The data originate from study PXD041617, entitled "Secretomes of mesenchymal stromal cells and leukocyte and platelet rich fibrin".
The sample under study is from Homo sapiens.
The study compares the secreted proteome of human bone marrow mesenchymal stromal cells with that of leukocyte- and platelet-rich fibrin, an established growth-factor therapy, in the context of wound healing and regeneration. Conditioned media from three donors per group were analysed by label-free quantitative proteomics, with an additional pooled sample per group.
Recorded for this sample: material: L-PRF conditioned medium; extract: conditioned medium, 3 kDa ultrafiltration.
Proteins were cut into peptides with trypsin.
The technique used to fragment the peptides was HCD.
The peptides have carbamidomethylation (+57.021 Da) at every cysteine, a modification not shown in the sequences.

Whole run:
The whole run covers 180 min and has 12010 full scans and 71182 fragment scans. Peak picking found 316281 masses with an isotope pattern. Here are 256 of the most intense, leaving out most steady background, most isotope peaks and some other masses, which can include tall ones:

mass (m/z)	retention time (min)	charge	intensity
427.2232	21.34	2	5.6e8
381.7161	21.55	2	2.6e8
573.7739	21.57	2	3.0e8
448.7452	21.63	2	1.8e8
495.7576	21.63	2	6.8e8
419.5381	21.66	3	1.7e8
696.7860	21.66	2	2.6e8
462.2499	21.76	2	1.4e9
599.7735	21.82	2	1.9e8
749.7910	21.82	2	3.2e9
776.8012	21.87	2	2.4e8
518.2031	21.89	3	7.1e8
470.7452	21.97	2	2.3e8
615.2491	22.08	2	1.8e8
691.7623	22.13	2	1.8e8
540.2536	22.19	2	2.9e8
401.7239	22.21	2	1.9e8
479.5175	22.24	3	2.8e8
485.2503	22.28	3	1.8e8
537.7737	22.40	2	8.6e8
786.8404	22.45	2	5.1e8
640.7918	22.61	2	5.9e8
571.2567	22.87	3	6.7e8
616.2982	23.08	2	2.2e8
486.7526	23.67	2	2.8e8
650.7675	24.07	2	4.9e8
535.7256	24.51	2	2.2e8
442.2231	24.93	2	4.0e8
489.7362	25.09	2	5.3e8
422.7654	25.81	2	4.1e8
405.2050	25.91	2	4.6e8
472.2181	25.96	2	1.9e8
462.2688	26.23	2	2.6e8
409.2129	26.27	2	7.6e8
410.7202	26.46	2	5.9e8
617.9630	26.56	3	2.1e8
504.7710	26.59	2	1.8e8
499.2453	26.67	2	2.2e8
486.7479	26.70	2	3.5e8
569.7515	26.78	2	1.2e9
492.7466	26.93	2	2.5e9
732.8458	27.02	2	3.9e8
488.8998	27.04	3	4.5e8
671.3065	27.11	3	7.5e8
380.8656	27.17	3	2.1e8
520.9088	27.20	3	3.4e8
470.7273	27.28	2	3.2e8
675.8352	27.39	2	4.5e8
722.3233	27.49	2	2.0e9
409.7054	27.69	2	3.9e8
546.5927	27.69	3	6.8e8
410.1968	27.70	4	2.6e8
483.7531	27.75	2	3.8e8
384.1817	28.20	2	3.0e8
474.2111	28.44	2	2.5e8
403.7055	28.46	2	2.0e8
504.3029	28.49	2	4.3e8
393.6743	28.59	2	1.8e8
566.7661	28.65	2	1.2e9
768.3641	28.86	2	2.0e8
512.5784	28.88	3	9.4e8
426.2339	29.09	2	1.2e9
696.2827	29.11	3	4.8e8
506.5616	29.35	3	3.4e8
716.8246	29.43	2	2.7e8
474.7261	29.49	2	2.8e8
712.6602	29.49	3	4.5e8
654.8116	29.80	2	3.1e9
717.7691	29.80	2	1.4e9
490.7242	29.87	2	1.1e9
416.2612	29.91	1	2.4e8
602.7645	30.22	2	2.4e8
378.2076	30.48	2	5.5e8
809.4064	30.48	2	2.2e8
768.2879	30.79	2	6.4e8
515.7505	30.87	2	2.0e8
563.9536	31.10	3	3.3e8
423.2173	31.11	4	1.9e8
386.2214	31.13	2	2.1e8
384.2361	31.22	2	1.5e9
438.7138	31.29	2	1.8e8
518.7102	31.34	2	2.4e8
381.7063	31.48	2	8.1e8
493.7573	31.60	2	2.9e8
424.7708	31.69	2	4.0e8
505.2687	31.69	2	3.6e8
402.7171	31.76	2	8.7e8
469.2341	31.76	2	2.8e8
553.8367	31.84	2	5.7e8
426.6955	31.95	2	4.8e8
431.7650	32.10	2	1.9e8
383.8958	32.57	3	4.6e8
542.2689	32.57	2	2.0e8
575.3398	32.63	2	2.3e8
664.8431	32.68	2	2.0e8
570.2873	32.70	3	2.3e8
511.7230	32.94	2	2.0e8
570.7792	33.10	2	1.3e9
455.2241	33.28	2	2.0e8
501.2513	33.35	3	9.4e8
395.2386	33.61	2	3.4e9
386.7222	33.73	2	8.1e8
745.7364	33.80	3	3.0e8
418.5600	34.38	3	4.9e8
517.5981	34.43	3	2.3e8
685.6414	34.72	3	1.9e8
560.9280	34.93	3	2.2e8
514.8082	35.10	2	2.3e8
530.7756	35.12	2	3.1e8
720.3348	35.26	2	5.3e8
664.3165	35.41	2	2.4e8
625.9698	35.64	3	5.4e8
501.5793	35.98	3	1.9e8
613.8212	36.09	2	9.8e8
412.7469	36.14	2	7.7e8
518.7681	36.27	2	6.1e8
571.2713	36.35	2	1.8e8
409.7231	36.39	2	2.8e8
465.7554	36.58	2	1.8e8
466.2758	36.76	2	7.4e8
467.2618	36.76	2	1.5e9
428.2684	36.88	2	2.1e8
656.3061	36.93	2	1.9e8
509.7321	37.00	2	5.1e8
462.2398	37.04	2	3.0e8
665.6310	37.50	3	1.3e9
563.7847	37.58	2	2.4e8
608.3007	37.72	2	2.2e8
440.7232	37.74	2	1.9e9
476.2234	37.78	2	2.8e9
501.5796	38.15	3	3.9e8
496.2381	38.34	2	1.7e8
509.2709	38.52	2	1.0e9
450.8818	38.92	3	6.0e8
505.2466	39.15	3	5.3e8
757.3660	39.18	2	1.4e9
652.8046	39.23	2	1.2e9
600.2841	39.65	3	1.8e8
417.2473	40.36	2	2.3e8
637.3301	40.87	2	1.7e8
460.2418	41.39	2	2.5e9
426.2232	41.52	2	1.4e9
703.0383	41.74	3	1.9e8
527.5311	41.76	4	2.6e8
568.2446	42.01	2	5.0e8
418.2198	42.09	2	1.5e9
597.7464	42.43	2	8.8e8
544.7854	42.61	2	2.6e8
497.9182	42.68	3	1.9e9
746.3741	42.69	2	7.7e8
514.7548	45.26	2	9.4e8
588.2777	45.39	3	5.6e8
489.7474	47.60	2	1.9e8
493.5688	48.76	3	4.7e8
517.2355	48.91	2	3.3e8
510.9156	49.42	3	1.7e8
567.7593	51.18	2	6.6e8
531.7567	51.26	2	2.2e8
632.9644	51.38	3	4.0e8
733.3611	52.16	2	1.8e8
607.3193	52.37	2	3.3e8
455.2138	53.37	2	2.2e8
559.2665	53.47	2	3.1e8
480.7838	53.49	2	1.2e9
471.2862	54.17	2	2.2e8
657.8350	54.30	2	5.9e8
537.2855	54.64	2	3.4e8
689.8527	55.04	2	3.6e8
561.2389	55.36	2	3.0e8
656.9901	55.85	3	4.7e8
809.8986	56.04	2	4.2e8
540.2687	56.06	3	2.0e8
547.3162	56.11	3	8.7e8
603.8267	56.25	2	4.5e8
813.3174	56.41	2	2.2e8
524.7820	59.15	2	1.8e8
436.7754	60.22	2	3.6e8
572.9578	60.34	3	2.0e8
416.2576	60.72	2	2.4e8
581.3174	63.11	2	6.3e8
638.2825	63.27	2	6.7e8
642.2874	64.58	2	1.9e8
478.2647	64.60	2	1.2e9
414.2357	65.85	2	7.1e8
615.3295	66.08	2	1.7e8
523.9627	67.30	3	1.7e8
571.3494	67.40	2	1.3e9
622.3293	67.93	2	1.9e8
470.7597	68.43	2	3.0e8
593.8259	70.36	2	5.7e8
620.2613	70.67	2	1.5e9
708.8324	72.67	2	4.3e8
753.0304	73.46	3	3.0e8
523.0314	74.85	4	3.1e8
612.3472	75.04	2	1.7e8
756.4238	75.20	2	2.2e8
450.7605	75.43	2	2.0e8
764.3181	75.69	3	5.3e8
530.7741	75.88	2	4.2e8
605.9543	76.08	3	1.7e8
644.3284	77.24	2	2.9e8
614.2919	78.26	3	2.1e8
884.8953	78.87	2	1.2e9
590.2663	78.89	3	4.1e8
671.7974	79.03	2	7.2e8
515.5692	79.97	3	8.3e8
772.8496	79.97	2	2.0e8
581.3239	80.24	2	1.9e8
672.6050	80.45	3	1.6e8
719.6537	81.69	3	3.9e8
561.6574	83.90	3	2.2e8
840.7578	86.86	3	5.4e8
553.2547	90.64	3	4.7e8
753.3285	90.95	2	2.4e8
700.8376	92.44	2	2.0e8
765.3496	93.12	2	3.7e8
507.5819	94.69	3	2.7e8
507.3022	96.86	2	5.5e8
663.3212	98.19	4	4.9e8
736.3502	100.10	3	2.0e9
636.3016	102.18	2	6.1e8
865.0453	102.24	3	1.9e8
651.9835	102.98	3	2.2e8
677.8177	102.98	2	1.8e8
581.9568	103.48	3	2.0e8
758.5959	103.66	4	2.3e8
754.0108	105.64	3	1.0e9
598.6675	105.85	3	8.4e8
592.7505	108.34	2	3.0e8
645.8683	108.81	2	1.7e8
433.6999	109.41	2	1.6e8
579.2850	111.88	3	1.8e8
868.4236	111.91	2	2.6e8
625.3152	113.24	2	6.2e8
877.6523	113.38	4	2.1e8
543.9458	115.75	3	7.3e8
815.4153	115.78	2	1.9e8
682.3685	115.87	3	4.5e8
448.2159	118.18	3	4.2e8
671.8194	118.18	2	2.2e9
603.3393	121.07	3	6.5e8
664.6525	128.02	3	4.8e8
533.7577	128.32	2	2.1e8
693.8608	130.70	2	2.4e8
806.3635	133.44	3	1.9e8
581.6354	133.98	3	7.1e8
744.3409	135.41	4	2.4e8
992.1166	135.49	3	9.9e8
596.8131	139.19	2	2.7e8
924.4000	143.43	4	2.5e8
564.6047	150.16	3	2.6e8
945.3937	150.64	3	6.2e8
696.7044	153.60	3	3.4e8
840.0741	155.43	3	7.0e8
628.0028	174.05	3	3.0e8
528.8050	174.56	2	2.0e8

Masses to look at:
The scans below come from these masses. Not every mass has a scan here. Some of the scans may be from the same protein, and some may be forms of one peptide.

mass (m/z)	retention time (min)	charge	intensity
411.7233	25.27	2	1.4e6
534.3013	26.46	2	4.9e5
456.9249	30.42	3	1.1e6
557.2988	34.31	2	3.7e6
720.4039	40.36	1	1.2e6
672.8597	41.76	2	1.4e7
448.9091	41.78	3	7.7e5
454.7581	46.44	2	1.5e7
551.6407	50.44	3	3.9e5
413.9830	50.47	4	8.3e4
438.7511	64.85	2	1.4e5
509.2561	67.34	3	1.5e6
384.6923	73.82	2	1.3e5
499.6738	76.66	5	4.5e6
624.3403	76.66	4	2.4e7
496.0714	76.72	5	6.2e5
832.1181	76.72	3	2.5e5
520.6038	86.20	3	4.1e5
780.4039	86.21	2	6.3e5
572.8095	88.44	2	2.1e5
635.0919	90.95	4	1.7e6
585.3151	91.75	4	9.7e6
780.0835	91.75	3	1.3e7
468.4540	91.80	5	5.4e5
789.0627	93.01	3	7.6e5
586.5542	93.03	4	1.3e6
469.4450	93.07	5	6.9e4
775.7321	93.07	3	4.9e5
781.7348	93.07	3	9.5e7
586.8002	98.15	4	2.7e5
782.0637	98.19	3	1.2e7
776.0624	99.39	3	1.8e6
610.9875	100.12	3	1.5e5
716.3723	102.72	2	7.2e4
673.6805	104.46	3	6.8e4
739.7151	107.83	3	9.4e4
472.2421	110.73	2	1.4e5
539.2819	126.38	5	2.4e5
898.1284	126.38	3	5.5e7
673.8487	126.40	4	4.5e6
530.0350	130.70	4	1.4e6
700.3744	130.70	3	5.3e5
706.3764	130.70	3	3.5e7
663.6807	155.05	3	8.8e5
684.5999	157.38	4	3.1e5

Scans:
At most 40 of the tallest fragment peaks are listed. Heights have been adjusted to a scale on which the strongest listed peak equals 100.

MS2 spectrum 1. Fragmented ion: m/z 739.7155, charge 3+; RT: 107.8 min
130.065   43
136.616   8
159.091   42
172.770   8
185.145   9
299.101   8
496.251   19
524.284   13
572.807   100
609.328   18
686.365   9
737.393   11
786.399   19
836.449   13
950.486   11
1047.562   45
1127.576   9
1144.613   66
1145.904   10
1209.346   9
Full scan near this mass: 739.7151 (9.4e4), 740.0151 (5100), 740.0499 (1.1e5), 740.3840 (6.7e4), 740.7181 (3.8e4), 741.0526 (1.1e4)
Possible sequences:
* TPTSLSAQWTPPNVQLTGYR (confidence 0.90)
Peak identities:
* 159.091 = W immonium
* 496.251 = y4
* 524.284 = y9²⁺
* 572.807 = y10²⁺
* 609.328 = y5
* 737.393 = y6
* 786.399 = b8
* 836.449 = y7
* 950.486 = y8
* 1047.562 = y9
* 1127.576 = y10-NH3
* 1144.613 = y10

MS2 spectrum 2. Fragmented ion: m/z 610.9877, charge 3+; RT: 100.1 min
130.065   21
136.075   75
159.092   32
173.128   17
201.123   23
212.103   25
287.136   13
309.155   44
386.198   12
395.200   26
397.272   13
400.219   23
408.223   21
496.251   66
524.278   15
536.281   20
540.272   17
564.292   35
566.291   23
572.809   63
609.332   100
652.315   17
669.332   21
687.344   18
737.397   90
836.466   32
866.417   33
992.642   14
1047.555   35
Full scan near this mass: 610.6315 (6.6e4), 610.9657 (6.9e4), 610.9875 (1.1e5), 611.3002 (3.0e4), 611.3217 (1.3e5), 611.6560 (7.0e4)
Against scan 1, the neutral mass is about 386.18 Da lighter. Recurring here: scan 1's y4, y5, y6, y7, y9, y9²⁺ and y10²⁺. Shifted by that mass: scan 1's b8 to 400.219 (b4 here).
Possible sequences:
* LSAQWTPPNVQLTGYR (confidence 0.99)
Peak identities:
* 136.075 = Y immonium
* 159.092 = W immonium
* 173.128 = a2
* 201.123 = b2
* 212.103 = PN internal
* 287.136 = SAQ internal
* 309.155 = PPN internal
* 395.200 = y3
* 400.219 = b4
* 408.223 = PPNV internal
* 496.251 = y4
* 524.278 = y9²⁺
* 536.281 = PPNVQ internal
* 564.292 = y10-NH3²⁺
* 572.809 = y10²⁺
* 609.332 = y5
* 669.332 = b6-H2O
* 687.344 = b6
* 737.397 = y6
* 836.466 = y7
* 1047.555 = y9

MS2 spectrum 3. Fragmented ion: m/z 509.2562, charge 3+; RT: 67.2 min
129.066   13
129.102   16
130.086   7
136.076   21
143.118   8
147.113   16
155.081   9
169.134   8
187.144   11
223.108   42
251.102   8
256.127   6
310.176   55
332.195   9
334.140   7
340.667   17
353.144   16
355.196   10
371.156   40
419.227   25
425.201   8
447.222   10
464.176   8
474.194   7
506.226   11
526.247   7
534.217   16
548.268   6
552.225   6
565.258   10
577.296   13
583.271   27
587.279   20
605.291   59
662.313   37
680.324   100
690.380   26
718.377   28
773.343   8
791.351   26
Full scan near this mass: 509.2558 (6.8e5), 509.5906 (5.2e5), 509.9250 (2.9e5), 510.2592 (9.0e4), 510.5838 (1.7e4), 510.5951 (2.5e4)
Possible sequences:
* SYTIT[-18.0106]GLQPGTDYK (confidence 0.45)
* SYT[-18.0106]ITGLQPGTDYK (confidence 0.40)
* anything else (confidence 0.15)
Peak identities, assuming the first:
* 129.102 = y1-H2O
* 130.086 = y1-NH3
* 136.076 = Y immonium
* 147.113 = y1
* 155.081 = PG internal
* 223.108 = a2
* 251.102 = b2
* 256.127 = PGT internal
* 310.176 = y2
* 334.140 = b3-H2O
* 340.667 = y6²⁺
* 355.196 = TIT[-18.0106]G internal
* 371.156 = PGTD internal
* 425.201 = y3
* 447.222 = b4-H2O
* 526.247 = y4
* 534.217 = PGTDY internal
* 548.268 = b5
* 565.258 = y5-H2O
* 577.296 = a6
* 583.271 = y5
* 587.279 = b6-H2O
* 605.291 = b6
* 662.313 = y6-H2O
* 680.324 = y6
* 690.380 = a7
* 718.377 = b7
* 791.351 = y7-NH3

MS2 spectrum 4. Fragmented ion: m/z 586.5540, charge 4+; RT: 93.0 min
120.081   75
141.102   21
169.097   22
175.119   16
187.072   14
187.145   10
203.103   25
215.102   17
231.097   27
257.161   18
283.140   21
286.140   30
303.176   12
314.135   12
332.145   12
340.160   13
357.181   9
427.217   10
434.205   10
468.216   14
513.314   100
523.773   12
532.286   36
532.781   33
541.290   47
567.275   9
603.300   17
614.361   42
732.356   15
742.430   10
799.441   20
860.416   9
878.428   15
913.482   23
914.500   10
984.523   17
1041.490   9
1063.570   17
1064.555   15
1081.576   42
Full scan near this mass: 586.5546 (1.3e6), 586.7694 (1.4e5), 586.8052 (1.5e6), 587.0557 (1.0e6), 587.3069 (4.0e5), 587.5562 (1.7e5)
Possible sequences:
* TETITGFQVDAVPANGQTPIQR (confidence 0.99)
Peak identities:
* 120.081 = F immonium
* 141.102 = PA-CO internal
* 169.097 = PA internal
* 175.119 = y1
* 187.072 = DA internal
* 203.103 = a2
* 215.102 = VD internal
* 231.097 = b2
* 257.161 = y4²⁺
* 283.140 = PAN internal
* 286.140 = VDA internal
* 303.176 = y2
* 314.135 = b3-H2O
* 332.145 = b3
* 340.160 = PANG internal
* 427.217 = b4-H2O
* 434.205 = TGFQ internal
* 468.216 = PANGQ internal
* 513.314 = y4
* 532.286 = y10-H2O²⁺
* 532.781 = y10-NH3²⁺
* 541.290 = y10²⁺
* 603.300 = b6
* 614.361 = y5
* 732.356 = b7-H2O
* 799.441 = y7
* 860.416 = b8-H2O
* 878.428 = b8
* 913.482 = y8
* 984.523 = y9
* 1063.570 = y10-H2O
* 1064.555 = y10-NH3
* 1081.576 = y10

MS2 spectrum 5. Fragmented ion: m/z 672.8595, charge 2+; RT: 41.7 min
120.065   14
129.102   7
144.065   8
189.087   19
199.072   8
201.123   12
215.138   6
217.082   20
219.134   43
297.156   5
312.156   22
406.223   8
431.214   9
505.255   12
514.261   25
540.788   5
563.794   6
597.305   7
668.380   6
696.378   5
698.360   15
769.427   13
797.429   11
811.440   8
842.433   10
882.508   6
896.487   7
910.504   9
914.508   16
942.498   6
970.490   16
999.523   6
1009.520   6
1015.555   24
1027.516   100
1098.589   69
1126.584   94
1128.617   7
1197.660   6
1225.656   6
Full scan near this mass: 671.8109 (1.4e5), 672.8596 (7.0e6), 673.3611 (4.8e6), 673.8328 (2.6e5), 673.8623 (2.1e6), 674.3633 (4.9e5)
Possible sequences:
* DTLTSRPAQGVVT (confidence 0.99)
Peak identities:
* 120.065 = y1
* 189.087 = a2
* 199.072 = b2-H2O
* 201.123 = y2-H2O
* 215.138 = TL internal
* 217.082 = b2
* 219.134 = y2
* 297.156 = PAQ internal
* 312.156 = b3-H2O
* 431.214 = b4
* 505.255 = b10-H2O²⁺
* 514.261 = b10²⁺
* 563.794 = b11²⁺
* 842.433 = b8
* 896.487 = y9-H2O
* 914.508 = y9
* 942.498 = a9
* 970.490 = b9
* 999.523 = a10
* 1015.555 = y10
* 1027.516 = b10
* 1098.589 = a11
* 1126.584 = b11
* 1197.660 = a12
* 1225.656 = b12

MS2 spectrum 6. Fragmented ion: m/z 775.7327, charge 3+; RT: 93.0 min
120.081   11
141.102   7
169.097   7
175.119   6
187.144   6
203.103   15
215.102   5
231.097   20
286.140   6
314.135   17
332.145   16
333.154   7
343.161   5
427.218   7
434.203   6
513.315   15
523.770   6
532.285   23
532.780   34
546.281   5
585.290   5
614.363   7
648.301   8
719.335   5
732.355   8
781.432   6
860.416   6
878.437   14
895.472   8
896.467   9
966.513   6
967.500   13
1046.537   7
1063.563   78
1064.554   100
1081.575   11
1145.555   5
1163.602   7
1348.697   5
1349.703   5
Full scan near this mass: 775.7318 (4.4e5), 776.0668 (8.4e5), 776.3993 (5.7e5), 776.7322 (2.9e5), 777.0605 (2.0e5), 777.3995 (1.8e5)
Possible sequences: not identified

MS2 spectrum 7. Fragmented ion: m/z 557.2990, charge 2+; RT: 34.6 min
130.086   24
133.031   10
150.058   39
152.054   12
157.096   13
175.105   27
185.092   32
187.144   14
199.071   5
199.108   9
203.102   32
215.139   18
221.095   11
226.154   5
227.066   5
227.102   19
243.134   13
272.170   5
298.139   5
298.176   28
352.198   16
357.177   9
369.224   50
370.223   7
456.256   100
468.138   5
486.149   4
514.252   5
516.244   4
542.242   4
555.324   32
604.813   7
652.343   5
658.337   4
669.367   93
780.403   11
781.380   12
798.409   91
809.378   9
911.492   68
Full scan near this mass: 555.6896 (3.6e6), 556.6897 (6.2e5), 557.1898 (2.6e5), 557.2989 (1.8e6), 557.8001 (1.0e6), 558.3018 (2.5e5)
Possible sequences:
* TTLENVSPPR (confidence 0.99)
Peak identities:
* 175.105 = a2
* 185.092 = b2-H2O
* 187.144 = TL-CO internal
* 203.102 = b2
* 215.139 = TL internal
* 243.134 = LE internal
* 272.170 = y2
* 298.176 = b3-H2O
* 352.198 = y3-NH3
* 357.177 = LEN internal
* 369.224 = y3
* 456.256 = y4
* 542.242 = b5-NH3
* 555.324 = y5
* 652.343 = y6-NH3
* 658.337 = b6
* 669.367 = y6
* 780.403 = y7-H2O
* 781.380 = y7-NH3
* 798.409 = y7
* 911.492 = y8

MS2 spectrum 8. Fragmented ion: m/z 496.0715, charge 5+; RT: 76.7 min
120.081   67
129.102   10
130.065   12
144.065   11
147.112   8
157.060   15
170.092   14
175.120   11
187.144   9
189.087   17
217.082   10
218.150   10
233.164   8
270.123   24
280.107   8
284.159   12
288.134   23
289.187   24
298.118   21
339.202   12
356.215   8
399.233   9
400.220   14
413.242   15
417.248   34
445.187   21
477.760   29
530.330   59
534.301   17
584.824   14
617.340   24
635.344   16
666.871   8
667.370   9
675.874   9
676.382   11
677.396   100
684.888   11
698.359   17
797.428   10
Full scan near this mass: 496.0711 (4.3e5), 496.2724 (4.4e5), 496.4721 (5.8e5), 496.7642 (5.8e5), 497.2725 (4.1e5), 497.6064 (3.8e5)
Possible sequences:
* DTLT[-18.0106]SRPAQGVVTTLENVSPPRR (confidence 0.20)
* DTLTS[-18.0106]RPAQGVVTTLENVSPPRR (confidence 0.15)
* anything else (confidence 0.65)
Peak identities, assuming the first:
* 175.120 = y1
* 189.087 = a2
* 217.082 = b2
* 284.159 = LT[-18.0106]S internal
* 356.215 = y6²⁺
* 413.242 = y7²⁺
* 477.760 = y8²⁺
* 534.301 = y9²⁺
* 584.824 = y10²⁺
* 635.344 = y11²⁺
* 675.874 = y12-H2O²⁺
* 676.382 = y12-NH3²⁺
* 684.888 = y12²⁺

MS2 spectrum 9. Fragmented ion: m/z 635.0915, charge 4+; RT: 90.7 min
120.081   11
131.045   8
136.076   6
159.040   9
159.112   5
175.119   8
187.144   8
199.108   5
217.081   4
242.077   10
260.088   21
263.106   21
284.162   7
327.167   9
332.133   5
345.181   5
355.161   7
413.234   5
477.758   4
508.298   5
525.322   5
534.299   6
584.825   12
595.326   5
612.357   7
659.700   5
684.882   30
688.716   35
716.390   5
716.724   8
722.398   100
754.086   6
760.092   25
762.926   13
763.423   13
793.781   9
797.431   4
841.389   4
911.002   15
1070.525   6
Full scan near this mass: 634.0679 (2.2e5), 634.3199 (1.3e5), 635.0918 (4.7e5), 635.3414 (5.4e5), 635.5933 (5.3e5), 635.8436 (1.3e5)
Possible sequences:
* [+43.0058]-DTLTSRPAQGVVTTLENVSPPRR (confidence 0.90)
Peak identities:
* 131.045 = a1
* 159.040 = b1
* 175.119 = y1
* 242.077 = b2-H2O
* 260.088 = b2
* 284.162 = VSP internal
* 355.161 = b3-H2O
* 413.234 = y7²⁺
* 477.758 = y8²⁺
* 508.298 = y4-NH3
* 525.322 = y4
* 534.299 = y9²⁺
* 584.825 = y10²⁺
* 595.326 = y5-NH3
* 612.357 = y5
* 659.700 = y18³⁺
* 684.882 = y12²⁺
* 688.716 = y19³⁺
* 722.398 = y20³⁺
* 760.092 = y21³⁺
* 762.926 = y14²⁺
* 763.423 = y14²⁺ M+1
* 793.781 = y22³⁺
* 911.002 = y17²⁺
* 1070.525 = b10

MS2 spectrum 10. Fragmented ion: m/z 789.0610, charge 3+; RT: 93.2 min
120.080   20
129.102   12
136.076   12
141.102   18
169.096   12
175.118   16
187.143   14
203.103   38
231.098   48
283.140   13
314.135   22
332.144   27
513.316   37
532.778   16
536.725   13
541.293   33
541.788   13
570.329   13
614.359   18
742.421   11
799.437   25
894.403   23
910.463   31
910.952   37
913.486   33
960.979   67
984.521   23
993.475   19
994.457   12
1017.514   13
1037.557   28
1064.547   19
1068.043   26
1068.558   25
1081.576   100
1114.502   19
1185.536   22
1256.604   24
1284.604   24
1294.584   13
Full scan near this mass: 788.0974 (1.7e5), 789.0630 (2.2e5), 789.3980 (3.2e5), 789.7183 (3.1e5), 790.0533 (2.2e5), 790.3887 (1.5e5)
Against scan 4, this peptide measures about 21.97 Da heavier. Shared peaks include that scan's y1, y4, y5, y7, y8, y9, y10 and y10²⁺.
Possible sequences:
* TETITGFQVDAVPANGQTPIQR with a sodium ion in place of a proton (+21.982 Da); the site is not settled (confidence 0.90)
Peak identities:
* 120.080 = F immonium
* 141.102 = PA-CO internal
* 169.096 = PA internal
* 175.118 = y1
* 203.103 = a2
* 231.098 = b2
* 283.140 = PAN internal
* 314.135 = b3-H2O
* 332.144 = b3
* 513.316 = y4
* 532.778 = y10-NH3²⁺
* 541.293 = y10²⁺
* 614.359 = y5
* 742.421 = y6
* 799.437 = y7
* 910.463 = y17²⁺
* 913.486 = y8
* 960.979 = y18²⁺
* 984.521 = y9
* 1017.514 = y19²⁺
* 1064.547 = y10-NH3
* 1068.043 = y20²⁺
* 1081.576 = y10
* 1114.502 = b10
* 1185.536 = b11
* 1256.604 = a12
* 1284.604 = b12

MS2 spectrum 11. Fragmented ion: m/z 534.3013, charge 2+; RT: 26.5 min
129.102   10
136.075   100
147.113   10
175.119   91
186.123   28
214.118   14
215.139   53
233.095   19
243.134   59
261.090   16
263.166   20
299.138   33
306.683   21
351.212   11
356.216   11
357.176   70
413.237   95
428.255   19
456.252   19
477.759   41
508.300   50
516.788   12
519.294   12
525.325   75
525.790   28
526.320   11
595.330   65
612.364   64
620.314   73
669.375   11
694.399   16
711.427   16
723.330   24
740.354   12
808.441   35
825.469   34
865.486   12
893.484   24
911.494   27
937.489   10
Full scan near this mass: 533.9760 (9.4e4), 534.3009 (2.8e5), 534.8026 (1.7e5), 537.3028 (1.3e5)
Compared with scan 9, the neutral mass is about 1469.75 Da lighter. Recurring here: that scan's y1, y4, y7²⁺ and y8²⁺.
Possible sequences:
* LENVSPPRR (confidence 0.99)
Peak identities:
* 175.119 = y1
* 186.123 = NV-CO internal
* 214.118 = NV internal
* 215.139 = a2
* 243.134 = b2
* 263.166 = y4²⁺
* 306.683 = y5²⁺
* 351.212 = PPR internal
* 356.216 = y6²⁺
* 357.176 = b3
* 413.237 = y7²⁺
* 477.759 = y8²⁺
* 508.300 = y4-NH3
* 525.325 = y4
* 525.790 = p-NH3²⁺
* 595.330 = y5-NH3
* 694.399 = y6-NH3
* 711.427 = y6
* 808.441 = y7-NH3
* 825.469 = y7
* 865.486 = a8
* 893.484 = b8
* 937.489 = y8-NH3

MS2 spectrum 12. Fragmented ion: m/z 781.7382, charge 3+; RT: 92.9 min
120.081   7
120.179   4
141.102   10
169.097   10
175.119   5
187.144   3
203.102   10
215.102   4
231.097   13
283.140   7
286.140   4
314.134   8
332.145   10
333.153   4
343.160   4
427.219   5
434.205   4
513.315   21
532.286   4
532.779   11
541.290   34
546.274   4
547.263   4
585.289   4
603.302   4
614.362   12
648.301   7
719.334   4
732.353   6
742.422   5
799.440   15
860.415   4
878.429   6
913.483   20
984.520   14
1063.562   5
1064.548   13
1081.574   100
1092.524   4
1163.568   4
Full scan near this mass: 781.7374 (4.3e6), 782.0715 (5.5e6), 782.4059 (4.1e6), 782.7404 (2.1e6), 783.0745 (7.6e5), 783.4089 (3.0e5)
Same neutral mass as scan 4, at another charge and at about the same time. Recurring here: that scan's y1, y4, y5, y7, y8, y9, y10 and y10²⁺.
Possible sequences:
* TETITGFQVDAVPANGQTPIQR (confidence 0.99)
Peak identities:
* 120.081 = F immonium
* 141.102 = PA-CO internal
* 169.097 = PA internal
* 175.119 = y1
* 203.102 = a2
* 215.102 = VD internal
* 231.097 = b2
* 283.140 = PAN internal
* 286.140 = VDA internal
* 314.134 = b3-H2O
* 332.145 = b3
* 333.153 = GFQ internal
* 343.160 = QVD internal
* 427.219 = b4-H2O
* 434.205 = TGFQ internal
* 513.315 = y4
* 532.286 = y10-H2O²⁺
* 532.779 = y10-NH3²⁺
* 541.290 = y10²⁺
* 546.274 = b5
* 585.289 = b6-H2O
* 603.302 = b6
* 614.362 = y5
* 732.353 = b7-H2O
* 742.422 = y6
* 799.440 = y7
* 860.415 = b8-H2O
* 878.429 = b8
* 913.483 = y8
* 984.520 = y9
* 1063.562 = y10-H2O
* 1064.548 = y10-NH3
* 1081.574 = y10
* 1092.524 = b10
* 1163.568 = b11

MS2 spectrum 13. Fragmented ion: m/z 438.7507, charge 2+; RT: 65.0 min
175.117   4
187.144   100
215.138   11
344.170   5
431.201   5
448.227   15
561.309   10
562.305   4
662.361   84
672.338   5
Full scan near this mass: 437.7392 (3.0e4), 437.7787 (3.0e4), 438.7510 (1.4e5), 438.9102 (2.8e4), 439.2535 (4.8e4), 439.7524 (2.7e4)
Possible sequences:
* TITISWR (confidence 0.98)
Peak identities:
* 175.117 = y1
* 187.144 = a2
* 215.138 = b2
* 344.170 = y2-NH3
* 431.201 = y3-NH3
* 448.227 = y3
* 561.309 = y4
* 662.361 = y5

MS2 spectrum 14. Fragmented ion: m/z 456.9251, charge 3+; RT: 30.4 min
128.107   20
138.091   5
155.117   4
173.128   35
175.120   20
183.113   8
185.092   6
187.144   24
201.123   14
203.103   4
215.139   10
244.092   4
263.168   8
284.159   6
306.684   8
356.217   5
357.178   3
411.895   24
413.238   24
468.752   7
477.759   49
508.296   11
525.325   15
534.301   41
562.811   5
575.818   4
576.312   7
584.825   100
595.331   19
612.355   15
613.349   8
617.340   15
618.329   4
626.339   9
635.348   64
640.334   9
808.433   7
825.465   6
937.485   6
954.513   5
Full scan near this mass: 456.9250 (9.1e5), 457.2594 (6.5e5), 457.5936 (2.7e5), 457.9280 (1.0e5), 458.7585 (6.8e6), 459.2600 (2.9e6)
Compared with scan 11, the neutral mass is about 301.17 Da heavier. Recurring here: that scan's y1, y4, y4²⁺, y5²⁺, y6²⁺, y7, y7²⁺ and y8²⁺.
Possible sequences:
* VTTLENVSPPRR (confidence 0.99)
Peak identities:
* 173.128 = a2
* 175.120 = y1
* 183.113 = b2-H2O
* 185.092 = SP internal
* 187.144 = TL-CO internal
* 201.123 = b2
* 203.103 = TT internal
* 215.139 = TL internal
* 244.092 = EN internal
* 263.168 = y4²⁺
* 284.159 = b3-H2O
* 306.684 = y5²⁺
* 356.217 = y6²⁺
* 357.178 = LEN internal
* 413.238 = y7²⁺
* 468.752 = y8-H2O²⁺
* 477.759 = y8²⁺
* 508.296 = y4-NH3
* 525.325 = y4
* 534.301 = y9²⁺
* 575.818 = y10-H2O²⁺
* 576.312 = y10-NH3²⁺
* 584.825 = y10²⁺
* 595.331 = y5-NH3
* 612.355 = y5
* 626.339 = y11-H2O²⁺
* 635.348 = y11²⁺
* 640.334 = b6-H2O
* 825.465 = y7
* 937.485 = y8-NH3
* 954.513 = y8

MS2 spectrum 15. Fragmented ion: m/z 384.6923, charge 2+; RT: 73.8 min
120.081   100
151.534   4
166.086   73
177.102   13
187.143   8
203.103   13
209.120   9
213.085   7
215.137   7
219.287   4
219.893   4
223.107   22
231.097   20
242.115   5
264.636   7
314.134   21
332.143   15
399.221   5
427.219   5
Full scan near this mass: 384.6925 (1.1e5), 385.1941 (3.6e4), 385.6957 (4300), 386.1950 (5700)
Possible sequences:
* TETITGF (confidence 0.95)
Peak identities:
* 120.081 = F immonium
* 166.086 = y1
* 187.143 = TI-CO internal
* 203.103 = a2
* 213.085 = b2-H2O
* 215.137 = TI internal
* 223.107 = y2
* 231.097 = b2
* 314.134 = b3-H2O
* 332.143 = b3
* 427.219 = b4-H2O

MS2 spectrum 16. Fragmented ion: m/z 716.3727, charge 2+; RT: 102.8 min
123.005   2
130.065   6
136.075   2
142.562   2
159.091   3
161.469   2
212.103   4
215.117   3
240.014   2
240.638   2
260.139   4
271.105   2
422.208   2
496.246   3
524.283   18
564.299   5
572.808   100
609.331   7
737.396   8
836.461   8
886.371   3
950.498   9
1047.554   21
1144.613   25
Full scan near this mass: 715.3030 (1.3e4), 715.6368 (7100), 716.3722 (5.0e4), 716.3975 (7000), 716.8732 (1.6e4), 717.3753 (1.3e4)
Relative to scan 2, the neutral mass is about 399.21 Da lighter. Shared peaks include scan 2's y4, y5, y6, y7, y9, y9²⁺ and y10²⁺.
Possible sequences:
* WTPPNVQLTGYR (confidence 0.99)
Peak identities:
* 136.075 = Y immonium
* 159.091 = W immonium
* 212.103 = PN internal
* 260.139 = a2
* 496.246 = y4
* 524.283 = y9²⁺
* 564.299 = y10-NH3²⁺
* 572.808 = y10²⁺
* 609.331 = y5
* 737.396 = y6
* 836.461 = y7
* 950.498 = y8
* 1047.554 = y9
* 1144.613 = y10

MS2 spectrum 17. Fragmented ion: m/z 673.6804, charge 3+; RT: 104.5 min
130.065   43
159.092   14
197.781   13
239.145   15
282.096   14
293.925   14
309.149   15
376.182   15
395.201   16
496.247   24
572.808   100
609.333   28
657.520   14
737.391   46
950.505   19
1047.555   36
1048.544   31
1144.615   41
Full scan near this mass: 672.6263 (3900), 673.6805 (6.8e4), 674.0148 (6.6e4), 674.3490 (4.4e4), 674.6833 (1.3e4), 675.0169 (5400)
Relative to scan 2, this peptide measures about 188.08 Da heavier. Recurring here: that scan's y3, y4, y5, y6, y9 and y10²⁺.
Possible sequences:
* TSLSAQWTPPNVQLTGYR (confidence 0.90)
Peak identities:
* 159.092 = W immonium
* 395.201 = y3
* 496.247 = y4
* 572.808 = y10²⁺
* 609.333 = y5
* 737.391 = y6
* 950.505 = y8
* 1047.555 = y9
* 1144.615 = y10

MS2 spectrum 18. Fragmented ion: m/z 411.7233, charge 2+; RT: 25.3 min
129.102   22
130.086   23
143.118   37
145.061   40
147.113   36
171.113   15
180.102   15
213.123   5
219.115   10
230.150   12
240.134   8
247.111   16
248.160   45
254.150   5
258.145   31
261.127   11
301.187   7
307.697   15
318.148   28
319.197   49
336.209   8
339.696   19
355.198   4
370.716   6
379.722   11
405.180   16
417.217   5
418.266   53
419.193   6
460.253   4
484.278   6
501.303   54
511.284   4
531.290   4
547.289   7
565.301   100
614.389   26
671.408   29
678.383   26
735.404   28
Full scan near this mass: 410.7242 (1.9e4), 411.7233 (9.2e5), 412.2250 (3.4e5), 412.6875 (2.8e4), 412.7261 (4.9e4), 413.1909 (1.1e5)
Possible sequences:
* SGLM[+15.9949]VATK (confidence 0.99)
Peak identities:
* 129.102 = y1-H2O
* 130.086 = y1-NH3
* 143.118 = GL-CO internal
* 145.061 = b2
* 147.113 = y1
* 171.113 = GL internal
* 219.115 = M[+15.9949]V-CO internal
* 230.150 = a3
* 240.134 = b3-H2O
* 247.111 = M[+15.9949]V internal
* 248.160 = y2
* 258.145 = b3
* 261.127 = LM[+15.9949] internal
* 301.187 = y3-H2O
* 307.697 = y6-CH4SO²⁺
* 318.148 = GLM[+15.9949] internal
* 319.197 = y3
* 339.696 = y6²⁺
* 379.722 = p-CH4SO²⁺
* 405.180 = b4
* 417.217 = GLM[+15.9949]V internal
* 418.266 = y4
* 419.193 = M[+15.9949]VAT internal
* 501.303 = y5-CH4SO
* 511.284 = b6-CH4SO
* 547.289 = y5-H2O
* 565.301 = y5
* 614.389 = y6-CH4SO
* 671.408 = y7-CH4SO
* 678.383 = y6
* 735.404 = y7

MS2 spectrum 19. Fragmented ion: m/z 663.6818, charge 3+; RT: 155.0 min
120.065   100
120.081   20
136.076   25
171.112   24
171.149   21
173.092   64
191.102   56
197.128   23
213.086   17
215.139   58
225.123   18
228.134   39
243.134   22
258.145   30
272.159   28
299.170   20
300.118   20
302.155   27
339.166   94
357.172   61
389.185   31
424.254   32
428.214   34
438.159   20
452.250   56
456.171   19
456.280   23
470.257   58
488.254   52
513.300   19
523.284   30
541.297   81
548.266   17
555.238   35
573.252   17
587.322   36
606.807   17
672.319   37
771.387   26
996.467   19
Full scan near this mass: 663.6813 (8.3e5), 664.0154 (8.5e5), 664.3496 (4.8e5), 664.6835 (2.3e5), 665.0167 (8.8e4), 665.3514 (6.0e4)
Possible sequences:
* EINLAPDSSSVVVSGLMVAT (confidence 0.90)
Peak identities:
* 120.065 = y1
* 171.112 = GL internal
* 173.092 = y2-H2O
* 191.102 = y2
* 213.086 = PD internal
* 215.139 = a2
* 225.123 = b2-H2O
* 228.134 = IN internal
* 243.134 = b2
* 258.145 = SGL internal
* 272.159 = y3-H2O
* 299.170 = NLA internal
* 300.118 = PDS internal
* 302.155 = GLM internal
* 339.166 = b3-H2O
* 357.172 = b3
* 389.185 = SGLM internal
* 452.250 = b4-H2O
* 470.257 = b4
* 513.300 = a5
* 523.284 = b5-H2O
* 541.297 = b5
* 573.252 = PDSSSV internal
* 996.467 = b10-H2O

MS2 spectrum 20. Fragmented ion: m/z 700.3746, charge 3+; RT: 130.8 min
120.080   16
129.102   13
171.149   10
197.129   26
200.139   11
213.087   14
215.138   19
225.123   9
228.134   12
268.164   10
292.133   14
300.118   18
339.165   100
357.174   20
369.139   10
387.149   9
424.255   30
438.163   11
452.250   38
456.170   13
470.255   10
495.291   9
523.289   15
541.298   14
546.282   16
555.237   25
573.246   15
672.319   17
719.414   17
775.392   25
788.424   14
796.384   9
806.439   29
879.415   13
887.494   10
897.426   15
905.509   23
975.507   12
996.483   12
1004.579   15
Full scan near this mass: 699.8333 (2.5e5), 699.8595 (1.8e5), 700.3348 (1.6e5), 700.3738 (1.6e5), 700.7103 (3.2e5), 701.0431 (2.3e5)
Possible sequences: no peptide assigned

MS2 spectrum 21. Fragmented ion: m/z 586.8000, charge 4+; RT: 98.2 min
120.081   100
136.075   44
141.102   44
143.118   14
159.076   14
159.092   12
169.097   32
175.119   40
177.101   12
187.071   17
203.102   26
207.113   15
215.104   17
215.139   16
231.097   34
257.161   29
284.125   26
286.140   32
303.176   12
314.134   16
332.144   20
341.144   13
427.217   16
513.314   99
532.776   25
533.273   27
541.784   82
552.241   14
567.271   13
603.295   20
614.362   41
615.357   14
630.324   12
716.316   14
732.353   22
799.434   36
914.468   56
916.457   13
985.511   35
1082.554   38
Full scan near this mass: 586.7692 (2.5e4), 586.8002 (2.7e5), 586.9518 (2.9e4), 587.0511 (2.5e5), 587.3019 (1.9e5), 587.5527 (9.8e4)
Against scan 12, this peptide measures about 0.98 Da heavier. Recurring here: that scan's b2, b3, b6, y1, y4, y5 and y7. Moved by the same mass, divided by the ion's charge: scan 12's y8 to 914.468, y9 to 985.511, y10 to 1082.554, y10²⁺ to 541.784.
Possible sequences:
* TETITGFQVDAVPAN[+0.9840]GQTPIQR (confidence 0.99)
Peak identities:
* 120.081 = F immonium
* 141.102 = PA-CO internal
* 159.076 = TG internal
* 169.097 = PA internal
* 175.119 = y1
* 187.071 = DA internal
* 203.102 = a2
* 215.104 = VD internal
* 215.139 = TI internal
* 231.097 = b2
* 257.161 = y4²⁺
* 284.125 = PAN[+0.9840] internal
* 286.140 = VDA internal
* 303.176 = y2
* 314.134 = b3-H2O
* 332.144 = b3
* 341.144 = PAN[+0.9840]G internal
* 427.217 = b4-H2O
* 513.314 = y4
* 532.776 = y10-H2O²⁺
* 533.273 = y10-NH3²⁺
* 541.784 = y10²⁺
* 603.295 = b6
* 614.362 = y5
* 732.353 = b7-H2O
* 799.434 = y7
* 914.468 = y8
* 985.511 = y9
* 1082.554 = y10

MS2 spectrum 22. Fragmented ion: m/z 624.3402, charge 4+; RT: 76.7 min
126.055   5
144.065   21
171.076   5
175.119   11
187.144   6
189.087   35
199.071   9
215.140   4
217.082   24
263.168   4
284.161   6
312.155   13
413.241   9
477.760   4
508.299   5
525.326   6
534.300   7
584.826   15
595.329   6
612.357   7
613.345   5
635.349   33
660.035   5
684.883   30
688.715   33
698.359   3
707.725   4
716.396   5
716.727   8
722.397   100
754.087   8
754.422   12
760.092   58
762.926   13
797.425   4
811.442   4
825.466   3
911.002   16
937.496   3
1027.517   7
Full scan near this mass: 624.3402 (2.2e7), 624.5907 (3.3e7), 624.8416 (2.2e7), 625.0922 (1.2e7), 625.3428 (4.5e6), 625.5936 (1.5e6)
Against scan 9, this peptide measures about 43.01 Da lighter. The peaks in common include that scan's y9²⁺, y10²⁺, y12²⁺, y14²⁺, y17²⁺, y19³⁺, y20³⁺ and y21³⁺. Moved by the same mass: scan 9's b2 to 217.082, b10 to 1027.517.
Possible sequences:
* DTLTSRPAQGVVTTLENVSPPRR (confidence 0.99)
Peak identities:
* 175.119 = y1
* 187.144 = TL-CO internal
* 189.087 = a2
* 199.071 = b2-H2O
* 215.140 = TL internal
* 217.082 = b2
* 263.168 = y4²⁺
* 284.161 = VSP internal
* 312.155 = b3-H2O
* 413.241 = y7²⁺
* 477.760 = y8²⁺
* 508.299 = y4-NH3
* 525.326 = y4
* 534.300 = y9²⁺
* 584.826 = y10²⁺
* 595.329 = y5-NH3
* 612.357 = y5
* 635.349 = y11²⁺
* 684.883 = y12²⁺
* 688.715 = y19³⁺
* 722.397 = y20³⁺
* 754.422 = y14-NH3²⁺
* 760.092 = y21³⁺
* 762.926 = y14²⁺
* 825.466 = y7
* 911.002 = y17²⁺
* 1027.517 = b10

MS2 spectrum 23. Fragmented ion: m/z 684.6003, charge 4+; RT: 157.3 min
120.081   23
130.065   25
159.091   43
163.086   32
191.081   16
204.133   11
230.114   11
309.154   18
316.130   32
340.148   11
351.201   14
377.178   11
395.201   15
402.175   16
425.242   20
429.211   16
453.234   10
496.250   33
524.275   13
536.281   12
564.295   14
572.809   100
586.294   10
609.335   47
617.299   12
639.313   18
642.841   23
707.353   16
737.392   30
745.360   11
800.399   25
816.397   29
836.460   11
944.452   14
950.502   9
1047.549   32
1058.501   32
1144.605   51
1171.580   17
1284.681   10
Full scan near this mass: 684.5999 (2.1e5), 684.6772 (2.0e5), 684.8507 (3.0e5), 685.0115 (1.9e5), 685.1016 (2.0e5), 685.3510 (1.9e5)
Possible sequences:
* [+43.0058]-FTQVTPTSLSAQWTPPNVQLTGYR (confidence 0.35)
* anything else (confidence 0.65)
Peak identities:
* 120.081 = F immonium
* 159.091 = W immonium
* 163.086 = a1
* 191.081 = b1
* 230.114 = TQ internal
* 309.154 = PPN internal
* 395.201 = y3
* 402.175 = b3-H2O
* 496.250 = y4
* 524.275 = y9²⁺
* 536.281 = PPNVQ internal
* 564.295 = y10-NH3²⁺
* 572.809 = y10²⁺
* 609.335 = y5
* 737.392 = y6
* 836.460 = y7
* 950.502 = y8
* 1047.549 = y9
* 1144.605 = y10

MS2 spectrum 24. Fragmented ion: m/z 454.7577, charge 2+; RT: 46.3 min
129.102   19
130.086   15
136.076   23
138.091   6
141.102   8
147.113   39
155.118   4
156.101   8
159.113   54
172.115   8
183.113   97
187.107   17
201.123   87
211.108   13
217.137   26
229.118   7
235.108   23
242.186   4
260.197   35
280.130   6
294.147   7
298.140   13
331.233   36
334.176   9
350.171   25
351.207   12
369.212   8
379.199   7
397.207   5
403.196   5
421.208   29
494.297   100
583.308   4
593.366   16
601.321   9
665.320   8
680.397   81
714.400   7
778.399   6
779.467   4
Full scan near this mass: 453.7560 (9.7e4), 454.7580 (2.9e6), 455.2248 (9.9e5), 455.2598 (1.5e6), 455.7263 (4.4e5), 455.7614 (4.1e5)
Possible sequences:
* EVSVYALK (confidence 0.99)
Peak identities:
* 129.102 = y1-H2O
* 130.086 = y1-NH3
* 136.076 = Y immonium
* 147.113 = y1
* 159.113 = VS-CO internal
* 187.107 = VS internal
* 201.123 = a2
* 211.108 = b2-H2O
* 229.118 = b2
* 235.108 = YA internal
* 242.186 = y2-H2O
* 260.197 = y2
* 298.140 = b3-H2O
* 331.233 = y3
* 334.176 = VYA internal
* 350.171 = SVY internal
* 397.207 = b4-H2O
* 421.208 = SVYA internal
* 494.297 = y4
* 593.366 = y5
* 680.397 = y6
* 779.467 = y7

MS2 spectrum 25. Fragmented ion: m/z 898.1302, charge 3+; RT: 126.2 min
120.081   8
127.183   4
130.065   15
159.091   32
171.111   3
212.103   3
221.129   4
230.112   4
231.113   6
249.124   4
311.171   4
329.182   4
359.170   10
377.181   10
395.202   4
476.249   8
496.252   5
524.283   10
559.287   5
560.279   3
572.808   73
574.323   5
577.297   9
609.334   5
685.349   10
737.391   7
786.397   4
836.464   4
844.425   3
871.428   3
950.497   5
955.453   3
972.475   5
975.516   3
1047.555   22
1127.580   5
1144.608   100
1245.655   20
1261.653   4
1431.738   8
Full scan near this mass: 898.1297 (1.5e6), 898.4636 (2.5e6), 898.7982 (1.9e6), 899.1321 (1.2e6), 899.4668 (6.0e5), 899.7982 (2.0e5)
Against scan 1, the neutral mass is about 475.24 Da heavier. Recurring here: that scan's y5, y6, y7, y8, y9, y9²⁺, y10 and y10²⁺. Shifted by that mass: scan 1's b8 to 1261.653 (b12 here).
Possible sequences:
* FTQVTPTSLSAQWTPPNVQLTGYR (confidence 0.99)
Peak identities:
* 120.081 = F immonium
* 159.091 = W immonium
* 212.103 = PN internal
* 221.129 = a2
* 230.112 = TQ internal
* 231.113 = b2-H2O
* 249.124 = b2
* 311.171 = PNV internal
* 329.182 = TQV internal
* 359.170 = b3-H2O
* 377.181 = b3
* 395.202 = y3
* 476.249 = b4
* 496.252 = y4
* 524.283 = y9²⁺
* 559.287 = b5-H2O
* 572.808 = y10²⁺
* 577.297 = b5
* 609.334 = y5
* 737.391 = y6
* 836.464 = y7
* 844.425 = b8-H2O
* 950.497 = y8
* 975.516 = b9
* 1047.555 = y9
* 1127.580 = y10-NH3
* 1144.608 = y10
* 1245.655 = y11
* 1261.653 = b12
* 1431.738 = y12

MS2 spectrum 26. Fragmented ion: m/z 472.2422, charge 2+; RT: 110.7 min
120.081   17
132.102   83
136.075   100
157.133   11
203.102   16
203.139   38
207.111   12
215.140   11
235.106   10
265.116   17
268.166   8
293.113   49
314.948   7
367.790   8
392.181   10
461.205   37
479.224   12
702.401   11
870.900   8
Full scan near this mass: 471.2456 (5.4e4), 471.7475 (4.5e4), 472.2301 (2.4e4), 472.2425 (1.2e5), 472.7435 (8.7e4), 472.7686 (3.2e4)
Possible sequences:
* YEVSVYAL (confidence 0.98)
Peak identities:
* 132.102 = y1
* 136.075 = Y immonium
* 203.139 = y2
* 207.111 = YA-CO internal
* 235.106 = YA internal
* 265.116 = a2
* 293.113 = b2
* 392.181 = b3
* 461.205 = b4-H2O

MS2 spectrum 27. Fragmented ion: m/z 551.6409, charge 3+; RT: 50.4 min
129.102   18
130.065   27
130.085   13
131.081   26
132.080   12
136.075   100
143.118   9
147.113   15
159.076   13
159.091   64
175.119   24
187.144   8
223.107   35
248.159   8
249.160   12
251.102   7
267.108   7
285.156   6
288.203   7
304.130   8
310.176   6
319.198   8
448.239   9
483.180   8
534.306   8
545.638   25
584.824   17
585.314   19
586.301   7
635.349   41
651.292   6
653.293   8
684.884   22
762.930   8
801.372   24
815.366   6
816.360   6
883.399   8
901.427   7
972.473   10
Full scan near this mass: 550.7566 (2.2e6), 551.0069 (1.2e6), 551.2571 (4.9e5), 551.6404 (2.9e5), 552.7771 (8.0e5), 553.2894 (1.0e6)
Against scan 14, this peptide measures about 284.15 Da heavier. Recurring here: that scan's y1, y9²⁺, y10²⁺ and y11²⁺.
Possible sequences:
* QGVVTTLENVSPPRR (confidence 0.90)
Peak identities:
* 175.119 = y1
* 285.156 = b3
* 534.306 = y9²⁺
* 545.638 = p-H2O³⁺
* 584.824 = y10²⁺
* 635.349 = y11²⁺
* 684.884 = y12²⁺
* 762.930 = y14²⁺

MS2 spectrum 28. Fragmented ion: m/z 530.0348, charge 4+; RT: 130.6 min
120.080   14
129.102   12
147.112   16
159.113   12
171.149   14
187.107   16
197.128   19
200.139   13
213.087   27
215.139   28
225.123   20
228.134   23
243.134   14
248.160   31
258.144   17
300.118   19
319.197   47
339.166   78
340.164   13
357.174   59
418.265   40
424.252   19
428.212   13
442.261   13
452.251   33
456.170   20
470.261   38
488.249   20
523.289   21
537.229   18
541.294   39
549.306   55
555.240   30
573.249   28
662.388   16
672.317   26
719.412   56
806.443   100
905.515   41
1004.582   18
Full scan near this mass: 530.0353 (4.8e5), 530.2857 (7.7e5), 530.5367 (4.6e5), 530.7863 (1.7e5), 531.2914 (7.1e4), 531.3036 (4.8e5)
Compared with scan 19, the neutral mass is about 128.09 Da heavier. Shared peaks include that scan's b2, b3, b4 and b5. Moved by the same mass: that scan's y2 to 319.197 (y3 here).
Possible sequences:
* EINLAPDSSSVVVSGLMVATK (confidence 0.99)
Peak identities:
* 129.102 = y1-H2O
* 147.112 = y1
* 159.113 = SV-CO internal
* 187.107 = SV internal
* 200.139 = IN-CO internal
* 213.087 = PD internal
* 215.139 = a2
* 225.123 = b2-H2O
* 228.134 = IN internal
* 243.134 = b2
* 248.160 = y2
* 258.144 = SGL internal
* 300.118 = PDS internal
* 319.197 = y3
* 339.166 = b3-H2O
* 357.174 = b3
* 418.265 = y4
* 452.251 = b4-H2O
* 470.261 = b4
* 523.289 = b5-H2O
* 541.294 = b5
* 549.306 = y5
* 573.249 = PDSSSV internal
* 662.388 = y6
* 719.412 = y7
* 806.443 = y8
* 905.515 = y9
* 1004.582 = y10

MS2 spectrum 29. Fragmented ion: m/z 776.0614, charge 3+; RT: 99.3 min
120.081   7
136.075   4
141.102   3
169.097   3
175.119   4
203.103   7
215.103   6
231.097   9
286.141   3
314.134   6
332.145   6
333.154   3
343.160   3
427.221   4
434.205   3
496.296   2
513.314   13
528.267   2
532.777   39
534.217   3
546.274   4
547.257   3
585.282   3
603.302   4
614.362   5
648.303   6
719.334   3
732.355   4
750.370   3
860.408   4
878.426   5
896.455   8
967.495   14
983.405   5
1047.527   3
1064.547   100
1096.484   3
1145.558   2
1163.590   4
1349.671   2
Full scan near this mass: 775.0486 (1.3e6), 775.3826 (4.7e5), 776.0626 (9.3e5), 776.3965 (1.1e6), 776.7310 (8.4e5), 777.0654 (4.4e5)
Possible sequences:
* TETITGFQVDAVPAN[-17.0265]GQTPIQR (confidence 0.45)
* TETITGFQVDAVPANGQ[-17.0265]TPIQR (confidence 0.25)
* anything else (confidence 0.30)
Peak identities, assuming the first:
* 120.081 = F immonium
* 141.102 = PA-CO internal
* 169.097 = PA internal
* 175.119 = y1
* 203.103 = a2
* 215.103 = VD internal
* 231.097 = b2
* 286.141 = VDA internal
* 314.134 = b3-H2O
* 332.145 = b3
* 333.154 = GFQ internal
* 343.160 = QVD internal
* 427.221 = b4-H2O
* 434.205 = TGFQ internal
* 513.314 = y4
* 528.267 = b5-H2O
* 532.777 = y10²⁺
* 546.274 = b5
* 585.282 = b6-H2O
* 603.302 = b6
* 614.362 = y5
* 732.355 = b7-H2O
* 750.370 = b7
* 860.408 = b8-H2O
* 878.426 = b8
* 896.455 = y8
* 967.495 = y9
* 1047.527 = y10-NH3
* 1064.547 = y10
* 1163.590 = p²⁺
* 1349.671 = y13

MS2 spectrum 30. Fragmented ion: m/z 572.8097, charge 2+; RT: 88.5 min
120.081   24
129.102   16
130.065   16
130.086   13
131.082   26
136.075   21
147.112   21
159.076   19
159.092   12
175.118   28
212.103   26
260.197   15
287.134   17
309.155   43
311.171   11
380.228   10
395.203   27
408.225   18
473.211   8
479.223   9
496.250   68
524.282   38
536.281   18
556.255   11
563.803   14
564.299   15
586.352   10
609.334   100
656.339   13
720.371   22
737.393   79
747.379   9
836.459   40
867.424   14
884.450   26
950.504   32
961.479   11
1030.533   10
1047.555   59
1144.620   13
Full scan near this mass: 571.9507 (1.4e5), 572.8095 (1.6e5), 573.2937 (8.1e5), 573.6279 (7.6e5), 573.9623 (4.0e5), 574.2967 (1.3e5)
Compared with scan 16, this peptide measures about 287.13 Da lighter. Recurring here: that scan's y4, y5, y6, y7, y8, y9 and y9²⁺.
Possible sequences:
* PPNVQLTGYR (confidence 0.99)
Peak identities:
* 131.082 = TG-CO internal
* 136.075 = Y immonium
* 159.076 = TG internal
* 175.118 = y1
* 212.103 = PN internal
* 309.155 = b3
* 311.171 = PNV internal
* 380.228 = a4
* 395.203 = y3
* 408.225 = b4
* 479.223 = y4-NH3
* 496.250 = y4
* 524.282 = y9²⁺
* 536.281 = b5
* 563.803 = p-H2O²⁺
* 564.299 = p-NH3²⁺
* 609.334 = y5
* 720.371 = y6-NH3
* 737.393 = y6
* 836.459 = y7
* 950.504 = y8
* 1030.533 = y9-NH3
* 1047.555 = y9

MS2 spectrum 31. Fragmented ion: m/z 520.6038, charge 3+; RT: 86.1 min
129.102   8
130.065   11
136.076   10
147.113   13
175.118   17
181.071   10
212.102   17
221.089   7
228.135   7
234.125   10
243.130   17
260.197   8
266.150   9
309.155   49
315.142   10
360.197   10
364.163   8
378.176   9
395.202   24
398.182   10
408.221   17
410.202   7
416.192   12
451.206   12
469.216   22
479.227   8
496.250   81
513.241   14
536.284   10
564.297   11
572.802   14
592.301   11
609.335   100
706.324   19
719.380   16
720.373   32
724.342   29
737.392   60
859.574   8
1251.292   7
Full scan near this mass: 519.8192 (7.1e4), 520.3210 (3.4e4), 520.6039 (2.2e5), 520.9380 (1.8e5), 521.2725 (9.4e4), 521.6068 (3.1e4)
Relative to scan 16, this peptide measures about 128.06 Da heavier. Recurring here: that scan's y4, y5, y6 and y10²⁺.
Possible sequences:
* QWTPPNVQLTGYR (confidence 0.99)
Peak identities:
* 136.076 = Y immonium
* 175.118 = y1
* 212.102 = PN internal
* 221.089 = GY internal
* 228.135 = VQ internal
* 309.155 = PPN internal
* 315.142 = b2
* 360.197 = y6-H2O²⁺
* 378.176 = y3-NH3
* 395.202 = y3
* 398.182 = b3-H2O
* 408.221 = PPNV internal
* 410.202 = TPPN internal
* 416.192 = b3
* 479.227 = y4-NH3
* 496.250 = y4
* 513.241 = b4
* 536.284 = PPNVQ internal
* 564.297 = y10-NH3²⁺
* 572.802 = y10²⁺
* 592.301 = y5-NH3
* 609.335 = y5
* 706.324 = b6-H2O
* 719.380 = y6-H2O
* 720.373 = y6-NH3
* 724.342 = b6
* 737.392 = y6

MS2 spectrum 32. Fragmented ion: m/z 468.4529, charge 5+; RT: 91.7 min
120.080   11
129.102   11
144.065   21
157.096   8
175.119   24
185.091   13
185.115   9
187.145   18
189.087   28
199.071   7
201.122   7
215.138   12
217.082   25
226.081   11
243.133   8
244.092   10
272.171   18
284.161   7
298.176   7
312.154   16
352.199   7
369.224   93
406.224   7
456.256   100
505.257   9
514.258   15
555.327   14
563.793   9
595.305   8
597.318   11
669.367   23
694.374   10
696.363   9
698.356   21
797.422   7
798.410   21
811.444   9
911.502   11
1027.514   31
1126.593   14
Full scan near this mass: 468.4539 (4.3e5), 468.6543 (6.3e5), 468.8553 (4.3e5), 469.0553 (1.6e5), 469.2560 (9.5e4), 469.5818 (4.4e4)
Compared with scan 22, this peptide measures about 156.10 Da lighter. The peaks in common include scan 22's b2, b10 and y1. Shifted by that mass, divided by the ion's charge: that scan's y4 to 369.224 (y3 here), y4²⁺ to 185.115 (y3²⁺ here), y5 to 456.256 (y4 here), y7 to 669.367 (y6 here).
Possible sequences:
* DTLTSRPAQGVVTTLENVSPPR (confidence 0.99)
Peak identities:
* 129.102 = GV-CO internal
* 157.096 = GV internal
* 175.119 = y1
* 185.091 = SP internal
* 185.115 = y3²⁺
* 187.145 = TL-CO internal
* 189.087 = a2
* 199.071 = b2-H2O
* 201.122 = VT internal
* 215.138 = TL internal
* 217.082 = b2
* 226.081 = EN-H2O internal
* 243.133 = LE internal
* 244.092 = EN internal
* 272.171 = y2
* 284.161 = VSP internal
* 312.154 = b3-H2O
* 352.199 = y3-NH3
* 369.224 = y3
* 456.256 = y4
* 505.257 = b10-H2O²⁺
* 514.258 = b10²⁺
* 555.327 = y5
* 563.793 = b11²⁺
* 669.367 = y6
* 798.410 = y7
* 911.502 = y8
* 1027.514 = b10
* 1126.593 = b11

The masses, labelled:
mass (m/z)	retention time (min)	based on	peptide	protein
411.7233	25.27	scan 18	SGLM[+15.9949]VATK	FN1
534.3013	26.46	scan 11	LENVSPPRR	FN1
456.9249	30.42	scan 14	VTTLENVSPPRR	FN1
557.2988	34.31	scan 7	TTLENVSPPR	FN1
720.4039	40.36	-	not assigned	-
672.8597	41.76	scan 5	DTLTSRPAQGVVT	FN1
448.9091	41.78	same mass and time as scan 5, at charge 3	DTLTSRPAQGVVT	FN1
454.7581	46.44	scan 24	EVSVYALK	FN1
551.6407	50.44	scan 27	QGVVTTLENVSPPRR	FN1
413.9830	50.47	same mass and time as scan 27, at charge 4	QGVVTTLENVSPPRR	FN1
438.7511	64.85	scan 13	TITISWR	FN1
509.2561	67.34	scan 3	SYTIT[-18.0106]GLQPGTDYK (site uncertain)	FN1
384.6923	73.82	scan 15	TETITGF	FN1
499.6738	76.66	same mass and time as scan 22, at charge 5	DTLTSRPAQGVVTTLENVSPPRR	FN1
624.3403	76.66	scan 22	DTLTSRPAQGVVTTLENVSPPRR	FN1
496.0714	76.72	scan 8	DTLT[-18.0106]SRPAQGVVTTLENVSPPRR (only a guess)	FN1, if the peptide is right
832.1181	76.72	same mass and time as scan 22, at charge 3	DTLTSRPAQGVVTTLENVSPPRR	FN1
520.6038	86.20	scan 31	QWTPPNVQLTGYR	FN1
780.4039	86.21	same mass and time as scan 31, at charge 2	QWTPPNVQLTGYR	FN1
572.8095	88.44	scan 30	PPNVQLTGYR	FN1
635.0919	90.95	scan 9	[+43.0058]-DTLTSRPAQGVVTTLENVSPPRR	FN1
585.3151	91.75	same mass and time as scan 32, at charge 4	DTLTSRPAQGVVTTLENVSPPR	FN1
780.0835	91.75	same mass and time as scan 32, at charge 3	DTLTSRPAQGVVTTLENVSPPR	FN1
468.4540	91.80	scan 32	DTLTSRPAQGVVTTLENVSPPR	FN1
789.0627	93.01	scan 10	TETITGFQVDAVPANGQTPIQR + a sodium ion in place of a proton (+21.982 Da) (site open)	FN1
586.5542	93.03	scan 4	TETITGFQVDAVPANGQTPIQR	FN1
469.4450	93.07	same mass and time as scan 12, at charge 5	TETITGFQVDAVPANGQTPIQR	FN1
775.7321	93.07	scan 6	not assigned	-
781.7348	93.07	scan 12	TETITGFQVDAVPANGQTPIQR	FN1
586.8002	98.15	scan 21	TETITGFQVDAVPAN[+0.9840]GQTPIQR	FN1
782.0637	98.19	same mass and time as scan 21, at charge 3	TETITGFQVDAVPAN[+0.9840]GQTPIQR	FN1
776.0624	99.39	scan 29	TETITGFQVDAVPAN[-17.0265]GQTPIQR (only a guess)	FN1, if the peptide is right
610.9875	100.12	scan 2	LSAQWTPPNVQLTGYR	FN1
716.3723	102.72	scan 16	WTPPNVQLTGYR	FN1
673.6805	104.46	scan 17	TSLSAQWTPPNVQLTGYR	FN1
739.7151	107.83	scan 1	TPTSLSAQWTPPNVQLTGYR	FN1
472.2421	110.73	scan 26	YEVSVYAL	FN1
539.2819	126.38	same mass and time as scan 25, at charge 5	FTQVTPTSLSAQWTPPNVQLTGYR	FN1
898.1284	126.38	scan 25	FTQVTPTSLSAQWTPPNVQLTGYR	FN1
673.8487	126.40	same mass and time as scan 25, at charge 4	FTQVTPTSLSAQWTPPNVQLTGYR	FN1
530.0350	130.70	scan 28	EINLAPDSSSVVVSGLMVATK	FN1
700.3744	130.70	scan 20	not assigned	-
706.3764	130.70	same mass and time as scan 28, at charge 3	EINLAPDSSSVVVSGLMVATK	FN1
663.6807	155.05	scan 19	EINLAPDSSSVVVSGLMVAT	FN1
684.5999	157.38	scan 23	[+43.0058]-FTQVTPTSLSAQWTPPNVQLTGYR (only a guess)	FN1, if the peptide is right

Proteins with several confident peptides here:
- Scans 1, 2, 3, 4, 5, 7, 9, 10, 11, 12, 13, 14, 15, 16, 17, 18, 19, 21, 22, 24, 25, 26, 27, 28, 30, 31 and 32: 23 peptides of Fibronectin (FN1, P02751). These scans cover residues 1821-1844, 1858-1910, 1920-1926, 1929-1950 and 1958-1971 of its 2477 residues. Scans 8, 23 and 29 may belong here too.